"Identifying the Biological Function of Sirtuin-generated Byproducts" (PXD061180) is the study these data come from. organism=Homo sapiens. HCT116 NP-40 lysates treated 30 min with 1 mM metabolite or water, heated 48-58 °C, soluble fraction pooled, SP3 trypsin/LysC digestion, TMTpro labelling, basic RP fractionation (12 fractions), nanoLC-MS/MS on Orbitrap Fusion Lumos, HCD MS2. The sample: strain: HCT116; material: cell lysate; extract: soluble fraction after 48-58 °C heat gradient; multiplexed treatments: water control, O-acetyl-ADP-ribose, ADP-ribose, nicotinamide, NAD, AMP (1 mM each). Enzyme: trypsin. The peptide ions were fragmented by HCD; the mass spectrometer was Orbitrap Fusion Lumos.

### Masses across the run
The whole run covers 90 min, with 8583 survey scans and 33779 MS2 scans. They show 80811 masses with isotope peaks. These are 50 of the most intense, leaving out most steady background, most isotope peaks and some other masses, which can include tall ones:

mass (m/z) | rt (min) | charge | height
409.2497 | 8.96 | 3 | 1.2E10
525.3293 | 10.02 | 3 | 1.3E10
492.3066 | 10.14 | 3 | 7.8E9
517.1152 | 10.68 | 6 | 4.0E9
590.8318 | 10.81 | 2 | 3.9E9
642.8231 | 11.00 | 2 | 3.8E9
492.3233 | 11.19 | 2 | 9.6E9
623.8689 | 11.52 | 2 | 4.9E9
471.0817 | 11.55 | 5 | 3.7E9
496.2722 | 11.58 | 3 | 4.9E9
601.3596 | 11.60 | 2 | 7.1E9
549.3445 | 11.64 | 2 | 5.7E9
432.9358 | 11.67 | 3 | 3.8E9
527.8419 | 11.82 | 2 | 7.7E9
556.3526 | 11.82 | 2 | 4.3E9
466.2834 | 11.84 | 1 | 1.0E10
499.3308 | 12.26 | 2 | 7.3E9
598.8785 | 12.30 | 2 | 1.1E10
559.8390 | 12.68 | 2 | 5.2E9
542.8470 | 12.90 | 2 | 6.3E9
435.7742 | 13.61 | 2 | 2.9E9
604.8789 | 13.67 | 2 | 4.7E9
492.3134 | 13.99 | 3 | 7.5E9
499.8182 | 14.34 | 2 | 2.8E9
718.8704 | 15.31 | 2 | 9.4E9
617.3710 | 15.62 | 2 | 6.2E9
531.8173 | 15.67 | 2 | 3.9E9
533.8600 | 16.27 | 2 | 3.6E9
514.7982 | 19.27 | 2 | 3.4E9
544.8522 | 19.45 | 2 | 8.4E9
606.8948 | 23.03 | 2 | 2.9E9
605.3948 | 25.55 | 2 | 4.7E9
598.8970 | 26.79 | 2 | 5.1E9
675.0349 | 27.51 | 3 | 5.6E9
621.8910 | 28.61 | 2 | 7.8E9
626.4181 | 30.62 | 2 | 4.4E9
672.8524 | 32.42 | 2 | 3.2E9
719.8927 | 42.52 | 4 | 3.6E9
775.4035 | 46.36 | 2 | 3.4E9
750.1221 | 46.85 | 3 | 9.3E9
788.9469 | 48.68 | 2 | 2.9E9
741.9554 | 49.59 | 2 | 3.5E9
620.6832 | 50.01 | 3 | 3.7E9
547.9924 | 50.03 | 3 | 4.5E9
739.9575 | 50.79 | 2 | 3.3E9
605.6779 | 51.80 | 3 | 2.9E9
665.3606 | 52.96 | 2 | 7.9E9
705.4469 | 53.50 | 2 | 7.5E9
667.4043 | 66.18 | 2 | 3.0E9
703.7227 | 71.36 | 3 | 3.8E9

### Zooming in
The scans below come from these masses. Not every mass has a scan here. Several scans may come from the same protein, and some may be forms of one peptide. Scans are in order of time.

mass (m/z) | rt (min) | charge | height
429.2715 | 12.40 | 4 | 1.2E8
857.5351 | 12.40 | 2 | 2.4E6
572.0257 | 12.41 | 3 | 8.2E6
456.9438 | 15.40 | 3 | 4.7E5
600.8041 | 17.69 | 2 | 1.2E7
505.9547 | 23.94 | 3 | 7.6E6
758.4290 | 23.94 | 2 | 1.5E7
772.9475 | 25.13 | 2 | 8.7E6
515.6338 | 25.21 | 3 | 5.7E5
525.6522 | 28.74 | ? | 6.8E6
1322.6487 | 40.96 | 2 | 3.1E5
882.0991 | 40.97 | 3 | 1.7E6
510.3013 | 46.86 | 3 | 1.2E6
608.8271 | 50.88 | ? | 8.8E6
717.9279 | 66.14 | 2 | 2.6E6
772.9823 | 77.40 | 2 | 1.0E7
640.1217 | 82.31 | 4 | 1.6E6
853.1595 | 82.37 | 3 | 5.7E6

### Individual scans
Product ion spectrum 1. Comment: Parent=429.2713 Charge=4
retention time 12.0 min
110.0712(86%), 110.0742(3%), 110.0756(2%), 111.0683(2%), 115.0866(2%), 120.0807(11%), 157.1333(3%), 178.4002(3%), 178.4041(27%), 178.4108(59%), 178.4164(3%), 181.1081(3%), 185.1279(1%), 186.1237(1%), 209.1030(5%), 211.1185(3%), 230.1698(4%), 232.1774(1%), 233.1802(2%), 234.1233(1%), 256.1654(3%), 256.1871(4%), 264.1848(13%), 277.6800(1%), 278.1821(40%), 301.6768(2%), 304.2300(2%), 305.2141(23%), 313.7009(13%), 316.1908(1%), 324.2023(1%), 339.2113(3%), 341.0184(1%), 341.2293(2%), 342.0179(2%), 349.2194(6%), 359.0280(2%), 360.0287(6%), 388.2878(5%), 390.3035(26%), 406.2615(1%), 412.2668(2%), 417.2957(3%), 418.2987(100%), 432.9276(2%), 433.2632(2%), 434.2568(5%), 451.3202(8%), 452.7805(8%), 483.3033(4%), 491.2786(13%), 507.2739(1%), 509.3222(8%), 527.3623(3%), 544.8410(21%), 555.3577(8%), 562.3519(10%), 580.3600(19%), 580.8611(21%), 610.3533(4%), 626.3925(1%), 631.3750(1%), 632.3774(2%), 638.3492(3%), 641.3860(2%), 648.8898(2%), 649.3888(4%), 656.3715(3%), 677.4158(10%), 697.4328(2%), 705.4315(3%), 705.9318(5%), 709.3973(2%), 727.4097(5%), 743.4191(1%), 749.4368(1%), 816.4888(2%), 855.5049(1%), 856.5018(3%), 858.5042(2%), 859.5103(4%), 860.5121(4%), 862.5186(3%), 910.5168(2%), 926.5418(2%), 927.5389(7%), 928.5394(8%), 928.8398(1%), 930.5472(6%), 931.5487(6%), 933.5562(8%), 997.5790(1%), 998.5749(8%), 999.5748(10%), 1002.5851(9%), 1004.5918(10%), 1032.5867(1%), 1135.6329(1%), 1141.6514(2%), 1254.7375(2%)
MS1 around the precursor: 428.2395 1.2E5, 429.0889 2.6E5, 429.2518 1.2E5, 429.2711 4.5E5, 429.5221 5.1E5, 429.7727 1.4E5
Peptide: [+304.2071]-LHAAIARPEK[+304.2071] (confident, 99%)
Source protein: Palmitoyl-protein thioesterase ABHD10, mitochondrial (ABHD10, Q9NUJ1)
Annotated peaks: b1 418.2987 | immonium H 110.0712 | b2++ 278.1821 | a1 390.3035 | whole tag 305.2141 | y7++ 544.8410 | y2 580.3600 | b3++ 313.7009 | y2-H2O 562.3519 | y3 677.4158 | y1 451.3202 | y6++ 509.3222 | y5++ 452.7805 | b2 555.3577 | b4++ 349.2194 | internal-HA 209.1030 | internal-HA-CO 181.1081 | y3++ 339.2113 | internal-AAI 256.1654 | a2 527.3623 | internal-AI-CO 157.1333 | internal-AIAR 412.2668 | y9+++ isotope 433.2632 | b4 697.4328 | y9+++ 432.9276 | internal-IAR 341.2293 | y9++ 648.8898 | b9++ 632.3774 | y4-NH3 816.4888 | internal-AI 185.1279 | b3 626.3925

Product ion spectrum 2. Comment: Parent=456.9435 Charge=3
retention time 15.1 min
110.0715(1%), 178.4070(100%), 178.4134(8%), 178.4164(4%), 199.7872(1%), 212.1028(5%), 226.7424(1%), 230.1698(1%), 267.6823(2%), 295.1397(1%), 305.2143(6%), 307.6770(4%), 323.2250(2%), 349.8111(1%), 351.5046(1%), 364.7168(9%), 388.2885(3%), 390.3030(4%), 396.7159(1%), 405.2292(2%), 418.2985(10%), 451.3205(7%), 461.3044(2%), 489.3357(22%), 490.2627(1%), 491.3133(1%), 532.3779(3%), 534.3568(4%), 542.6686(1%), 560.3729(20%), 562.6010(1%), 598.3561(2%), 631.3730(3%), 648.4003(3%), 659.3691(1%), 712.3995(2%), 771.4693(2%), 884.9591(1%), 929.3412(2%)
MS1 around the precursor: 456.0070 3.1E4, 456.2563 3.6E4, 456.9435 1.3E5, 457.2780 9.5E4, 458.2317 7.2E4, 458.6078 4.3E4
Peptide: [+304.2071]-IAAPNM[+15.9949]K[+304.2071] (confident, 99%)
Source protein: Structural maintenance of chromosomes protein 1A (SMC1A, Q14683)
Annotated peaks: b2 489.3357 | b3 560.3729 | b1 418.2985 | y1 451.3205 | whole tag 305.2143 | a1 390.3030 | y2-CH4SO 534.3568 | y3-CH4SO 648.4003 | a3 532.3779 | y3 712.3995 | y4++ 405.2292 | y2 598.3561 | b5 771.4693 | y4-NH3++ 396.7159

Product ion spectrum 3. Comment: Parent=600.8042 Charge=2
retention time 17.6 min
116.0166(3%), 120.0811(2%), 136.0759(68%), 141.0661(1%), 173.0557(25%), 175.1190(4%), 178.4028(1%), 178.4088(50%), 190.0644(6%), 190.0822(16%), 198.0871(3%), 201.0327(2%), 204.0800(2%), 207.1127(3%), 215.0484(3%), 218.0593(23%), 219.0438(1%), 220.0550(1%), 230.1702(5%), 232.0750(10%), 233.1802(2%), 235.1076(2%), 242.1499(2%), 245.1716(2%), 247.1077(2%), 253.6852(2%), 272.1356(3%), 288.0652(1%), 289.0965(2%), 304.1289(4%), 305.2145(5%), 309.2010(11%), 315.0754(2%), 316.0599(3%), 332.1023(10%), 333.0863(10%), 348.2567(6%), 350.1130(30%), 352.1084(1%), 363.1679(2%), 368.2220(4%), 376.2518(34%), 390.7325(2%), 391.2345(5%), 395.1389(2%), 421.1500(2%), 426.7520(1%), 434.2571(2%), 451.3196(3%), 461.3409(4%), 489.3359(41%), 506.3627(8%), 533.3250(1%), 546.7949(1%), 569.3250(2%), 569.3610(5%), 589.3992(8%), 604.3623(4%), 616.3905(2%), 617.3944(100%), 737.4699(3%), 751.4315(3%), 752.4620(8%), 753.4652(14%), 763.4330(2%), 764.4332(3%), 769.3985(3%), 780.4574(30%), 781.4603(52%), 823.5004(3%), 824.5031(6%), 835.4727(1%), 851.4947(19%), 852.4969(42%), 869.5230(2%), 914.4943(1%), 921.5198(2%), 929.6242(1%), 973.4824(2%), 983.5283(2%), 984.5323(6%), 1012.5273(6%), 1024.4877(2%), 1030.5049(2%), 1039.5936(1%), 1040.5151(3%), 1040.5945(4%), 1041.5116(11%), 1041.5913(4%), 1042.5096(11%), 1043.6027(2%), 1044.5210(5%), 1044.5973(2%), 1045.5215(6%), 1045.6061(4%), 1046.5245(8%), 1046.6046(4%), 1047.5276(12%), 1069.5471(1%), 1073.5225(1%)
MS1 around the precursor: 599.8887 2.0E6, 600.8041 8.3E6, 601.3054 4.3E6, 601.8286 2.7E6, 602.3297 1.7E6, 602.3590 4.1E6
Peptide: [+304.2071]-ALQYAC[+57.0215]GN (confident, 99%)
Source protein: Structural maintenance of chromosomes protein 1A (SMC1A, Q14683)
Annotated peaks: b3 617.3944 | immonium Y 136.0759 | b2 489.3359 | b1 376.2518 | y3 350.1130 | b4 780.4574 | y2-NH3 173.0557 | internal-C[+57.0215]G 218.0593 | b5 851.4947 | y2 190.0822 | y3-NH3 333.0863 | internal-AC[+57.0215] 232.0750 | y3-H2O 332.1023 | a3 589.3992 | a4 752.4620 | a1 348.2567 | internal-C[+57.0215]G-CO 190.0644 | whole tag 305.2145 | a2 461.3409 | internal-YA-CO 207.1127 | a5 823.5004 | internal-AC[+57.0215]-CO 204.0800 | internal-YA 235.1076 | y4 421.1500 | internal-LQ 242.1499 | internal-AC[+57.0215]G 289.0965 | b4-NH3 763.4330 | internal-QYA 363.1679 | internal-YAC[+57.0215] 395.1389

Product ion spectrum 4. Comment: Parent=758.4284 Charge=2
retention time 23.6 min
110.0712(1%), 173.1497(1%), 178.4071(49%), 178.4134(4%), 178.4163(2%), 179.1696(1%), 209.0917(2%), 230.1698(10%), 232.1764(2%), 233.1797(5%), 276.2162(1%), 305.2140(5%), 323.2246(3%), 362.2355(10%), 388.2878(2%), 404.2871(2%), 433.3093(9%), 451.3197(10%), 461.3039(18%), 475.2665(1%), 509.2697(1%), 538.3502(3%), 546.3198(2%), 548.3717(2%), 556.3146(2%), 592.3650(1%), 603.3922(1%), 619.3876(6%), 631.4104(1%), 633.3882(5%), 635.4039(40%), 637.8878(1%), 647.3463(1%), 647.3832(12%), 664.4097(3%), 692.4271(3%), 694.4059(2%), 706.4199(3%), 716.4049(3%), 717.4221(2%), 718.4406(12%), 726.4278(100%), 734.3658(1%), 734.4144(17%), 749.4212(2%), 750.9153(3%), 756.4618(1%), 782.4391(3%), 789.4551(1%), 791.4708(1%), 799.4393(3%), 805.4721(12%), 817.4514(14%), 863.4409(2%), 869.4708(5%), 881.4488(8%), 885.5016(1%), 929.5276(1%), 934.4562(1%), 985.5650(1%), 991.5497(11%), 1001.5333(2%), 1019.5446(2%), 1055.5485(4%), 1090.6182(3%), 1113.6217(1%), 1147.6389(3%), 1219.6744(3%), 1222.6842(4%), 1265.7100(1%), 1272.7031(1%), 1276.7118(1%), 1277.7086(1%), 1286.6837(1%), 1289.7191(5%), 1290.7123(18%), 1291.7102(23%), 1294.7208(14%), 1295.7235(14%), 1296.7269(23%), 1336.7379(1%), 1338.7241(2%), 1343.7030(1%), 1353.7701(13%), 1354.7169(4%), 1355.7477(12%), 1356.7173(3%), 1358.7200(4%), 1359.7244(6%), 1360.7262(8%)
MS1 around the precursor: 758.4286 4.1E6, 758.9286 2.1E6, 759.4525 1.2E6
Peptide: [+304.2071]-GVWSM[+15.9949]PSK[+304.2071] (confident, 99%)
Source protein: Palmitoyl-protein thioesterase ABHD10, mitochondrial (ABHD10, Q9NUJ1)
Annotated peaks: prec-CH4SO++ 726.4278 | y3 635.4039 | b2 461.3039 | b4 734.4144 | b5-CH4SO 817.4514 | y5-CH4SO 805.4721 | y4-CH4SO 718.4406 | b3 647.3832 | y6-CH4SO 991.5497 | b1 362.2355 | y1 451.3197 | a2 433.3093 | b5 881.4488 | a3 619.3876 | y5 869.4708 | whole tag 305.2140 | y6 1055.5485 | y4 782.4391 | y7-CH4SO 1090.6182 | a4 706.4199 | b4-H2O 716.4049 | y2 538.3502 | b5-H2O 863.4409 | b7-CH4SO 1001.5333 | prec-H2O++ 749.4212

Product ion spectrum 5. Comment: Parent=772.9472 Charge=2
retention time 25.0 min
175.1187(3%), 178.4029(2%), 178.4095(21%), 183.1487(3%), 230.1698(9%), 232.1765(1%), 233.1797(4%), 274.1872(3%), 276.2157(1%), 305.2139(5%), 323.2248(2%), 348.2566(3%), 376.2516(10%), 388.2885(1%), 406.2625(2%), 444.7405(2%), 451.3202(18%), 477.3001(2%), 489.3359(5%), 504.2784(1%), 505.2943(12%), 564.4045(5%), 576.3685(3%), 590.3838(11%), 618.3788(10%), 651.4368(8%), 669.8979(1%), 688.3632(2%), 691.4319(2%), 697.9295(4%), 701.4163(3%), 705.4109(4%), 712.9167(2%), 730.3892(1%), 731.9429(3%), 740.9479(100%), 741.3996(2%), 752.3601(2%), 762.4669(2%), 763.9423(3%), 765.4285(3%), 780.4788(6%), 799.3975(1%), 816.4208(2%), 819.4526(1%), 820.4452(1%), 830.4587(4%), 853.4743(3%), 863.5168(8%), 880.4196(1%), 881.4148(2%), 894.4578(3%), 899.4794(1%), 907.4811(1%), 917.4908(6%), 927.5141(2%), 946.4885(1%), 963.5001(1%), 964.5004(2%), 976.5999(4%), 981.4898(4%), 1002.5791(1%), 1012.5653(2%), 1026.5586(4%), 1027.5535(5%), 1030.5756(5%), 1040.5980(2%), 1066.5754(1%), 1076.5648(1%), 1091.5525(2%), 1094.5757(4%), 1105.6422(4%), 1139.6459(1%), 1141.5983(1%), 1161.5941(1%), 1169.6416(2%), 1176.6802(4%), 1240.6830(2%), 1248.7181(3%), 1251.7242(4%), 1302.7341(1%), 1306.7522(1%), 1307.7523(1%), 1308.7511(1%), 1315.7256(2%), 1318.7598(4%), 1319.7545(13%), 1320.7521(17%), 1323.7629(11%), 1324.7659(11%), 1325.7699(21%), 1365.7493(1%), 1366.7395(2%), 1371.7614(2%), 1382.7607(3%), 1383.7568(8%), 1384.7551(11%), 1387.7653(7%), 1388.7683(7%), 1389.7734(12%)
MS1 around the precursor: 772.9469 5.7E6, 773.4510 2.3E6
Peptide: [+304.2071]-AEIM[+15.9949]ESIK[+304.2071] (confident, 99%)
Source protein: Structural maintenance of chromosomes protein 1A (SMC1A, Q14683)
Annotated peaks: prec-CH4SO++ 740.9479 | y1 451.3202 | b2 505.2943 | a3 590.3838 | b1 376.2516 | b3 618.3788 | y3 651.4368 | y5-CH4SO 863.5168 | y4 780.4788 | b6-CH4SO 917.4908 | y2 564.4045 | b7-CH4SO 1030.5756 | whole tag 305.2139 | b5-CH4SO 830.4587 | y7-CH4SO 1105.6422 | b6 981.4898 | y6-CH4SO 976.5999 | b7 1094.5757 | prec-H2O++ 763.9423 | b4-CH4SO 701.4163 | a1 348.2566 | b5 894.4578 | a2 477.3001 | y7 1169.6416 | y5 927.5141 | y6 1040.5980 | y4-H2O 762.4669 | b7-H2O 1076.5648 | a7 1066.5754

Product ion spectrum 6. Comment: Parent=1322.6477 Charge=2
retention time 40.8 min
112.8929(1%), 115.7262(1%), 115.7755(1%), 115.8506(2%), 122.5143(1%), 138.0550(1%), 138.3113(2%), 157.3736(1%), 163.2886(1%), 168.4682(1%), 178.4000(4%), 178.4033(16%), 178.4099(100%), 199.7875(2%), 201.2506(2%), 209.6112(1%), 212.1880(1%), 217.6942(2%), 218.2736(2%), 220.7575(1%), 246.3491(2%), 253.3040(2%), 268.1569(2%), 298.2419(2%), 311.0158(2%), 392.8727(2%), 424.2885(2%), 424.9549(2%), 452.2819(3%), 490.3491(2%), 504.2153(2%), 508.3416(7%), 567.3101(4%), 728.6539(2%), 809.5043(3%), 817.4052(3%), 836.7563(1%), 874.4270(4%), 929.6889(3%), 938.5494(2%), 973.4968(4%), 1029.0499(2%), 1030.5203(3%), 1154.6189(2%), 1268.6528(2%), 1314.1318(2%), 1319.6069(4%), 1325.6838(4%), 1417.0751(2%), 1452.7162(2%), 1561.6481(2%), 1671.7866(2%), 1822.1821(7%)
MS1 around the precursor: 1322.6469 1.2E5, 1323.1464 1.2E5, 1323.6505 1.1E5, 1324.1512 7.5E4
Peptide: [+304.2071]-FDYSGVGSSDGNSEESTLGK[+304.2071] (confident, 99%)
Source protein: Palmitoyl-protein thioesterase ABHD10, mitochondrial (ABHD10, Q9NUJ1)
Annotated peaks: y2 508.3416 | b10 1319.6069 | y10 1325.6838 | b2 567.3101 | b6 973.4968 | b5 874.4270 | b4 817.4052 | y5 809.5043 | b7 1030.5203 | b1 452.2819 | y14 1671.7866 | y8 1154.6189 | prec-NH3++ 1314.1318 | a1 424.2885 | y6 938.5494 | y9 1268.6528

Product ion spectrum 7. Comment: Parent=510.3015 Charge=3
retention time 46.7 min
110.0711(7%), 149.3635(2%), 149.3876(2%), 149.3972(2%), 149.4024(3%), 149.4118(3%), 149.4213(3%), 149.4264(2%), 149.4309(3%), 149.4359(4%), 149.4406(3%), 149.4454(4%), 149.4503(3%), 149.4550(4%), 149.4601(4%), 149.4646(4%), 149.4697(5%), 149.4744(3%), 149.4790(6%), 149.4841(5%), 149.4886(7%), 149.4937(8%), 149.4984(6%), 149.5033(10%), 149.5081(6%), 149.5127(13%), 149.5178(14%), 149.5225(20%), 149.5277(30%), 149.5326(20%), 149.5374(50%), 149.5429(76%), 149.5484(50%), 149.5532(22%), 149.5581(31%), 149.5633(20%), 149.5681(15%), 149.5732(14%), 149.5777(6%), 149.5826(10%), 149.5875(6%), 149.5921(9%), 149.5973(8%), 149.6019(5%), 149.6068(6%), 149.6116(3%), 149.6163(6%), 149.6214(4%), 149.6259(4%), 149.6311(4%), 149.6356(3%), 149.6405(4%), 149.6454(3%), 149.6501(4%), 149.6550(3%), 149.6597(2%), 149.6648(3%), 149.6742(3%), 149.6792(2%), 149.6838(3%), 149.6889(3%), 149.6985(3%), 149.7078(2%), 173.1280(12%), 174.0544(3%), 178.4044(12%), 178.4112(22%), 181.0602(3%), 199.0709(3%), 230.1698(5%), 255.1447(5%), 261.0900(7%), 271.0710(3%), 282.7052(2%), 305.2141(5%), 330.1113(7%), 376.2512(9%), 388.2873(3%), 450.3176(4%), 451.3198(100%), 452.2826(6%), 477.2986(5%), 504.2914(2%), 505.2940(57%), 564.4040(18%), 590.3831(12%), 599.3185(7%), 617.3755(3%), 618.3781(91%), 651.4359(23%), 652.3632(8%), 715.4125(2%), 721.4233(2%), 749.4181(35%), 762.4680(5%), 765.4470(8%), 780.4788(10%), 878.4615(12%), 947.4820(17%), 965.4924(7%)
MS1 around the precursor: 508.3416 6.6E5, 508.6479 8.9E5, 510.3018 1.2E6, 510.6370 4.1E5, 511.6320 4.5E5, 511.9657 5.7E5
Against scan 5, the neutral mass is about 16.00 Da lighter. Recurring here: that scan's b1, b2, b3, y1, y2, y3 and y4. Moved by the same mass: that scan's b5 to 878.4615, b6 to 965.4924.
Peptide: [+304.2071]-AEIMESIK[+304.2071] (confident, 99%)
Source protein: Structural maintenance of chromosomes protein 1A (SMC1A, Q14683)
Annotated peaks: y1 451.3198 | b3 618.3781 | b2 505.2940 | b4 749.4181 | y3 651.4359 | y2 564.4040 | b6-H2O 947.4820 | a3 590.3831 | b5 878.4615 | y4 780.4788 | b1 376.2512 | b6 965.4924 | y4-H2O 762.4680 | whole tag 305.2141 | a2 477.2986 | y2++ 282.7052 | a4 721.4233

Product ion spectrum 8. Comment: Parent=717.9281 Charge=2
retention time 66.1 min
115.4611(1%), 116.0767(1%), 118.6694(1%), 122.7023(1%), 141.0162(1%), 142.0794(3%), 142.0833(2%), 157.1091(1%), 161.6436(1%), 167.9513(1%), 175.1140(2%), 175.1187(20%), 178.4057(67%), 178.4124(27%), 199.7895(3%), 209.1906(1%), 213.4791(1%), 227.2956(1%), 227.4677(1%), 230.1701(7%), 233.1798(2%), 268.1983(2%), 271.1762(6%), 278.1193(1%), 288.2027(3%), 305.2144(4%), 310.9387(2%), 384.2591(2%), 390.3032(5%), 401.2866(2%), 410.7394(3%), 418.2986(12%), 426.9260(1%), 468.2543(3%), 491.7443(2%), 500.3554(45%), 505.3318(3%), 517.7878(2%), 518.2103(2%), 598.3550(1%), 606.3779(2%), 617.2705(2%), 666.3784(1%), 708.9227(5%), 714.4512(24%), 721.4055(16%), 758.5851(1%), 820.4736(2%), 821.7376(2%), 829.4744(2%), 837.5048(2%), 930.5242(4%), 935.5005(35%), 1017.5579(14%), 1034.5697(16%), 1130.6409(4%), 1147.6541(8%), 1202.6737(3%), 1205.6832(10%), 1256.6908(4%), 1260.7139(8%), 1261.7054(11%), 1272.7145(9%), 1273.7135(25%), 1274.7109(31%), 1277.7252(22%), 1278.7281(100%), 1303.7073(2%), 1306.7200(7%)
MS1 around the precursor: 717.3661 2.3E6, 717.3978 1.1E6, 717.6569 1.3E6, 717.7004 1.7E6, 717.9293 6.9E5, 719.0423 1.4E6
Peptide: [+304.2071]-LSTDVDVILR (confident, 99%)
Source protein: Palmitoyl-protein thioesterase ABHD10, mitochondrial (ABHD10, Q9NUJ1)
Annotated peaks: y4 500.3554 | b6 935.5005 | y6 714.4512 | y1 175.1187 | b4 721.4055 | b7 1034.5697 | y9 1017.5579 | b1 418.2986 | b8 1147.6541 | y2-NH3 271.1762 | prec-H2O++ 708.9227 | a1 390.3032 | whole tag 305.2144 | y8 930.5242 | b2 505.3318 | y2 288.2027 | y7 829.4744 | y3 401.2866 | y3-NH3 384.2591 | b3 606.3779 | b5 820.4736 | y5-NH3 598.3550 | y1-H2O 157.1091

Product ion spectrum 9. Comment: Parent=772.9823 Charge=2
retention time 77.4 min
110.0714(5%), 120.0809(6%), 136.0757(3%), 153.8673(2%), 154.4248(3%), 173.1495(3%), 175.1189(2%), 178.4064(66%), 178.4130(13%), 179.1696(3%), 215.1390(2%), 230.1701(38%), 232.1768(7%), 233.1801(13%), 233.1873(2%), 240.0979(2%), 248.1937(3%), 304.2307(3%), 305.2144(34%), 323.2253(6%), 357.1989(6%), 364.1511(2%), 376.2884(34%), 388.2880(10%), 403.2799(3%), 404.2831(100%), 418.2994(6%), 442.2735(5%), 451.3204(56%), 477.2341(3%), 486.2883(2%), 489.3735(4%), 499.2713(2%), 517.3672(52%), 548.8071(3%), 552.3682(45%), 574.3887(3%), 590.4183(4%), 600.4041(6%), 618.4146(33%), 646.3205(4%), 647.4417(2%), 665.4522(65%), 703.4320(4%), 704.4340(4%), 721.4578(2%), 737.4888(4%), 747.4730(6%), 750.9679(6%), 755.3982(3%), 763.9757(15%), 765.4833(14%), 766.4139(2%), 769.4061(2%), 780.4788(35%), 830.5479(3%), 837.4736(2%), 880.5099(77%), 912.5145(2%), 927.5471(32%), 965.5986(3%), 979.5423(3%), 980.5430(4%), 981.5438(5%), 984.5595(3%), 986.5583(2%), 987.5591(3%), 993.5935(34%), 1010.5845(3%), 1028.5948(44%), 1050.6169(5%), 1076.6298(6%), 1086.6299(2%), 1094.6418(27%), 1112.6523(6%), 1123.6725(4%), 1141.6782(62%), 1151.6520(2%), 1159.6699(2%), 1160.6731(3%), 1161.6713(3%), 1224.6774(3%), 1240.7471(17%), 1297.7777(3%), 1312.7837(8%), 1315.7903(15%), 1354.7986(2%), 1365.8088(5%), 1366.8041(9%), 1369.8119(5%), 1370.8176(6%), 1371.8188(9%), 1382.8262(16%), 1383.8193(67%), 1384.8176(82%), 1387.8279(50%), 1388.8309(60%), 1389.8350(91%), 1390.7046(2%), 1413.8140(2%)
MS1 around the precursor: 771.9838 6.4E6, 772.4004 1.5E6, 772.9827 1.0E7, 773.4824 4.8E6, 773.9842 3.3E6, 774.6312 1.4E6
Peptide: [+304.2071]-VLTFDLTK[+304.2071] (confident, 99%)
Source protein: Structural maintenance of chromosomes protein 1A (SMC1A, Q14683)
Annotated peaks: b1 404.2831 | b5 880.5099 | y3 665.4522 | y7 1141.6782 | y1 451.3204 | b2 517.3672 | y2 552.3682 | y6 1028.5948 | y4 780.4788 | b6 993.5935 | a1 376.2884 | whole tag 305.2144 | b3 618.4146 | y5 927.5471 | b7 1094.6418 | prec-H2O++ 763.9757 | b4 765.4833 | b4-H2O 747.4730 | immonium F 120.0809 | b3-H2O 600.4041 | b7-H2O 1076.6298 | a4 737.4888 | y7-H2O 1123.6725 | a3 590.4183 | a2 489.3735 | internal-LTFD 477.2341 | a6 965.5986 | y6-H2O 1010.5845 | y3-H2O 647.4417 | internal-LT 215.1390 | internal-TFD 364.1511

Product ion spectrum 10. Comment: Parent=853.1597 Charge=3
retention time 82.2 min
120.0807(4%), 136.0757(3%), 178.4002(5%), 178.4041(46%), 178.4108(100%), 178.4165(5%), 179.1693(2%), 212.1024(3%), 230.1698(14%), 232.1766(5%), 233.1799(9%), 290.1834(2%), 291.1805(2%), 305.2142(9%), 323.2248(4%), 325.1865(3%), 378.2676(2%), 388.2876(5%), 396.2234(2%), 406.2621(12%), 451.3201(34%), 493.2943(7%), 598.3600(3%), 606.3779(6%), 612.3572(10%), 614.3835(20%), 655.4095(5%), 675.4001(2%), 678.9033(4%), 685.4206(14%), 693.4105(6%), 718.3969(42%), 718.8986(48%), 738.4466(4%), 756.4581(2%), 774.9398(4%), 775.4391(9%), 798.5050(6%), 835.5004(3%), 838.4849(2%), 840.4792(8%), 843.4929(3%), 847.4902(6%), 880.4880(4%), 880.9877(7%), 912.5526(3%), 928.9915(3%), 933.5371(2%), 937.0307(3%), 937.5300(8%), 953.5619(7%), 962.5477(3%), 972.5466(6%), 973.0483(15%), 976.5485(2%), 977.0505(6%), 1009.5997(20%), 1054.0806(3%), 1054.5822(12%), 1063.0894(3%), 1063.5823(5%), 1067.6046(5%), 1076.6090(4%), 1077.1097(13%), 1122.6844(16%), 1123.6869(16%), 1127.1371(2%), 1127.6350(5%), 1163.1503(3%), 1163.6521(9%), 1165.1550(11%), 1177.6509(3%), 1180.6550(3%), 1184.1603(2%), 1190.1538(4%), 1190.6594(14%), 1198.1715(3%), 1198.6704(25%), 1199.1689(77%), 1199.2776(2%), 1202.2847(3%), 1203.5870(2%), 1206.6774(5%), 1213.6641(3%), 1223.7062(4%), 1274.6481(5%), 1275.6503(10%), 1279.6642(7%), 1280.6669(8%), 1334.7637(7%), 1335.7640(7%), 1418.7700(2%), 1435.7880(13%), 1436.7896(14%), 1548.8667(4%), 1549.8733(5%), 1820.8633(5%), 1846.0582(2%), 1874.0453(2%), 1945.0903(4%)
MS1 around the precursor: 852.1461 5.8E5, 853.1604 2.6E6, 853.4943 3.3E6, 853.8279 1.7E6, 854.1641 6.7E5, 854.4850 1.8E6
Peptide: [+304.2071]-TSLSFLNRPDLPNLAYK[+304.2071] (confident, 99%)
Source protein: Palmitoyl-protein thioesterase ABHD10, mitochondrial (ABHD10, Q9NUJ1)
Annotated peaks: b10++ isotope 718.8986 | b10++ 718.3969 | y1 451.3201 | y2 614.3835 | y6 1009.5997 | y7 isotope 1123.6869 | y7 1122.6844 | b10 isotope 1436.7896 | y3 685.4206 | b10 1435.7880 | b1 406.2621 | b8++ 612.3572 | whole tag 305.2142 | b5 840.4792 | b2 493.2943 | y9 isotope 1335.7640 | b13++ isotope 880.9877 | b6 953.5619 | y9 1334.7637 | prec-NH3+++ 847.4902 | b15++ 972.5466 | b4 693.4105 | y4 798.5050 | b3 606.3779 | b11 isotope 1549.8733 | b7 1067.6046 | b8-NH3 1206.6774 | b11 1548.8667 | y16++ 1076.6090 | b8 1223.7062 | b11++ 774.9398 | b13++ 880.4880 | immonium F 120.0807 | internal-LPN 325.1865 | b16++ 1054.0806 | b14++ 937.0307 | immonium Y 136.0757 | y5 912.5526 | y14++ 976.5485 | internal-PNLA 396.2234 | a1 378.2676 | b10-NH3 1418.7700 | b4-H2O 675.4001

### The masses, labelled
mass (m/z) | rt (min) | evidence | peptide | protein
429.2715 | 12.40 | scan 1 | [+304.2071]-LHAAIARPEK[+304.2071] | ABHD10
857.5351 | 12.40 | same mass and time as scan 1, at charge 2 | [+304.2071]-LHAAIARPEK[+304.2071] | ABHD10
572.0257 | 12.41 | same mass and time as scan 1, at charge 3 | [+304.2071]-LHAAIARPEK[+304.2071] | ABHD10
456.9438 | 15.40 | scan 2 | [+304.2071]-IAAPNM[+15.9949]K[+304.2071] | SMC1A
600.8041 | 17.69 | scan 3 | [+304.2071]-ALQYAC[+57.0215]GN | SMC1A
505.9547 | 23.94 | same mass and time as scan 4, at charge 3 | [+304.2071]-GVWSM[+15.9949]PSK[+304.2071] | ABHD10
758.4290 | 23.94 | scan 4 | [+304.2071]-GVWSM[+15.9949]PSK[+304.2071] | ABHD10
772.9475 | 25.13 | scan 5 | [+304.2071]-AEIM[+15.9949]ESIK[+304.2071] | SMC1A
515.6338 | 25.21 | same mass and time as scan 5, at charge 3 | [+304.2071]-AEIM[+15.9949]ESIK[+304.2071] | SMC1A
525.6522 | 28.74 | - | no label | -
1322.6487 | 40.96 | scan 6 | [+304.2071]-FDYSGVGSSDGNSEESTLGK[+304.2071] | ABHD10
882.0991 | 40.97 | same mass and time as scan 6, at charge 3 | [+304.2071]-FDYSGVGSSDGNSEESTLGK[+304.2071] | ABHD10
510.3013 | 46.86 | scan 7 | [+304.2071]-AEIMESIK[+304.2071] | SMC1A
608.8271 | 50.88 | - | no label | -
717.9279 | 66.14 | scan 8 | [+304.2071]-LSTDVDVILR | ABHD10
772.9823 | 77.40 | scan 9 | [+304.2071]-VLTFDLTK[+304.2071] | SMC1A
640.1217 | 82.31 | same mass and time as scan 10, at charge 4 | [+304.2071]-TSLSFLNRPDLPNLAYK[+304.2071] | ABHD10
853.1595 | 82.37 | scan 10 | [+304.2071]-TSLSFLNRPDLPNLAYK[+304.2071] | ABHD10

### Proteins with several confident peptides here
- Scans 1, 4, 6, 8 and 10: 5 peptides of Palmitoyl-protein thioesterase ABHD10, mitochondrial (ABHD10, Q9NUJ1). These scans cover residues 53-69, 110-129, 159-168, 201-208 and 265-274 of its 306 residues.
- Scans 2, 3, 5, 7 and 9: 4 peptides of Structural maintenance of chromosomes protein 1A (SMC1A, Q14683). These scans cover residues 501-508, 608-615, 1020-1026 and 1215-1222 of its 1233 residues.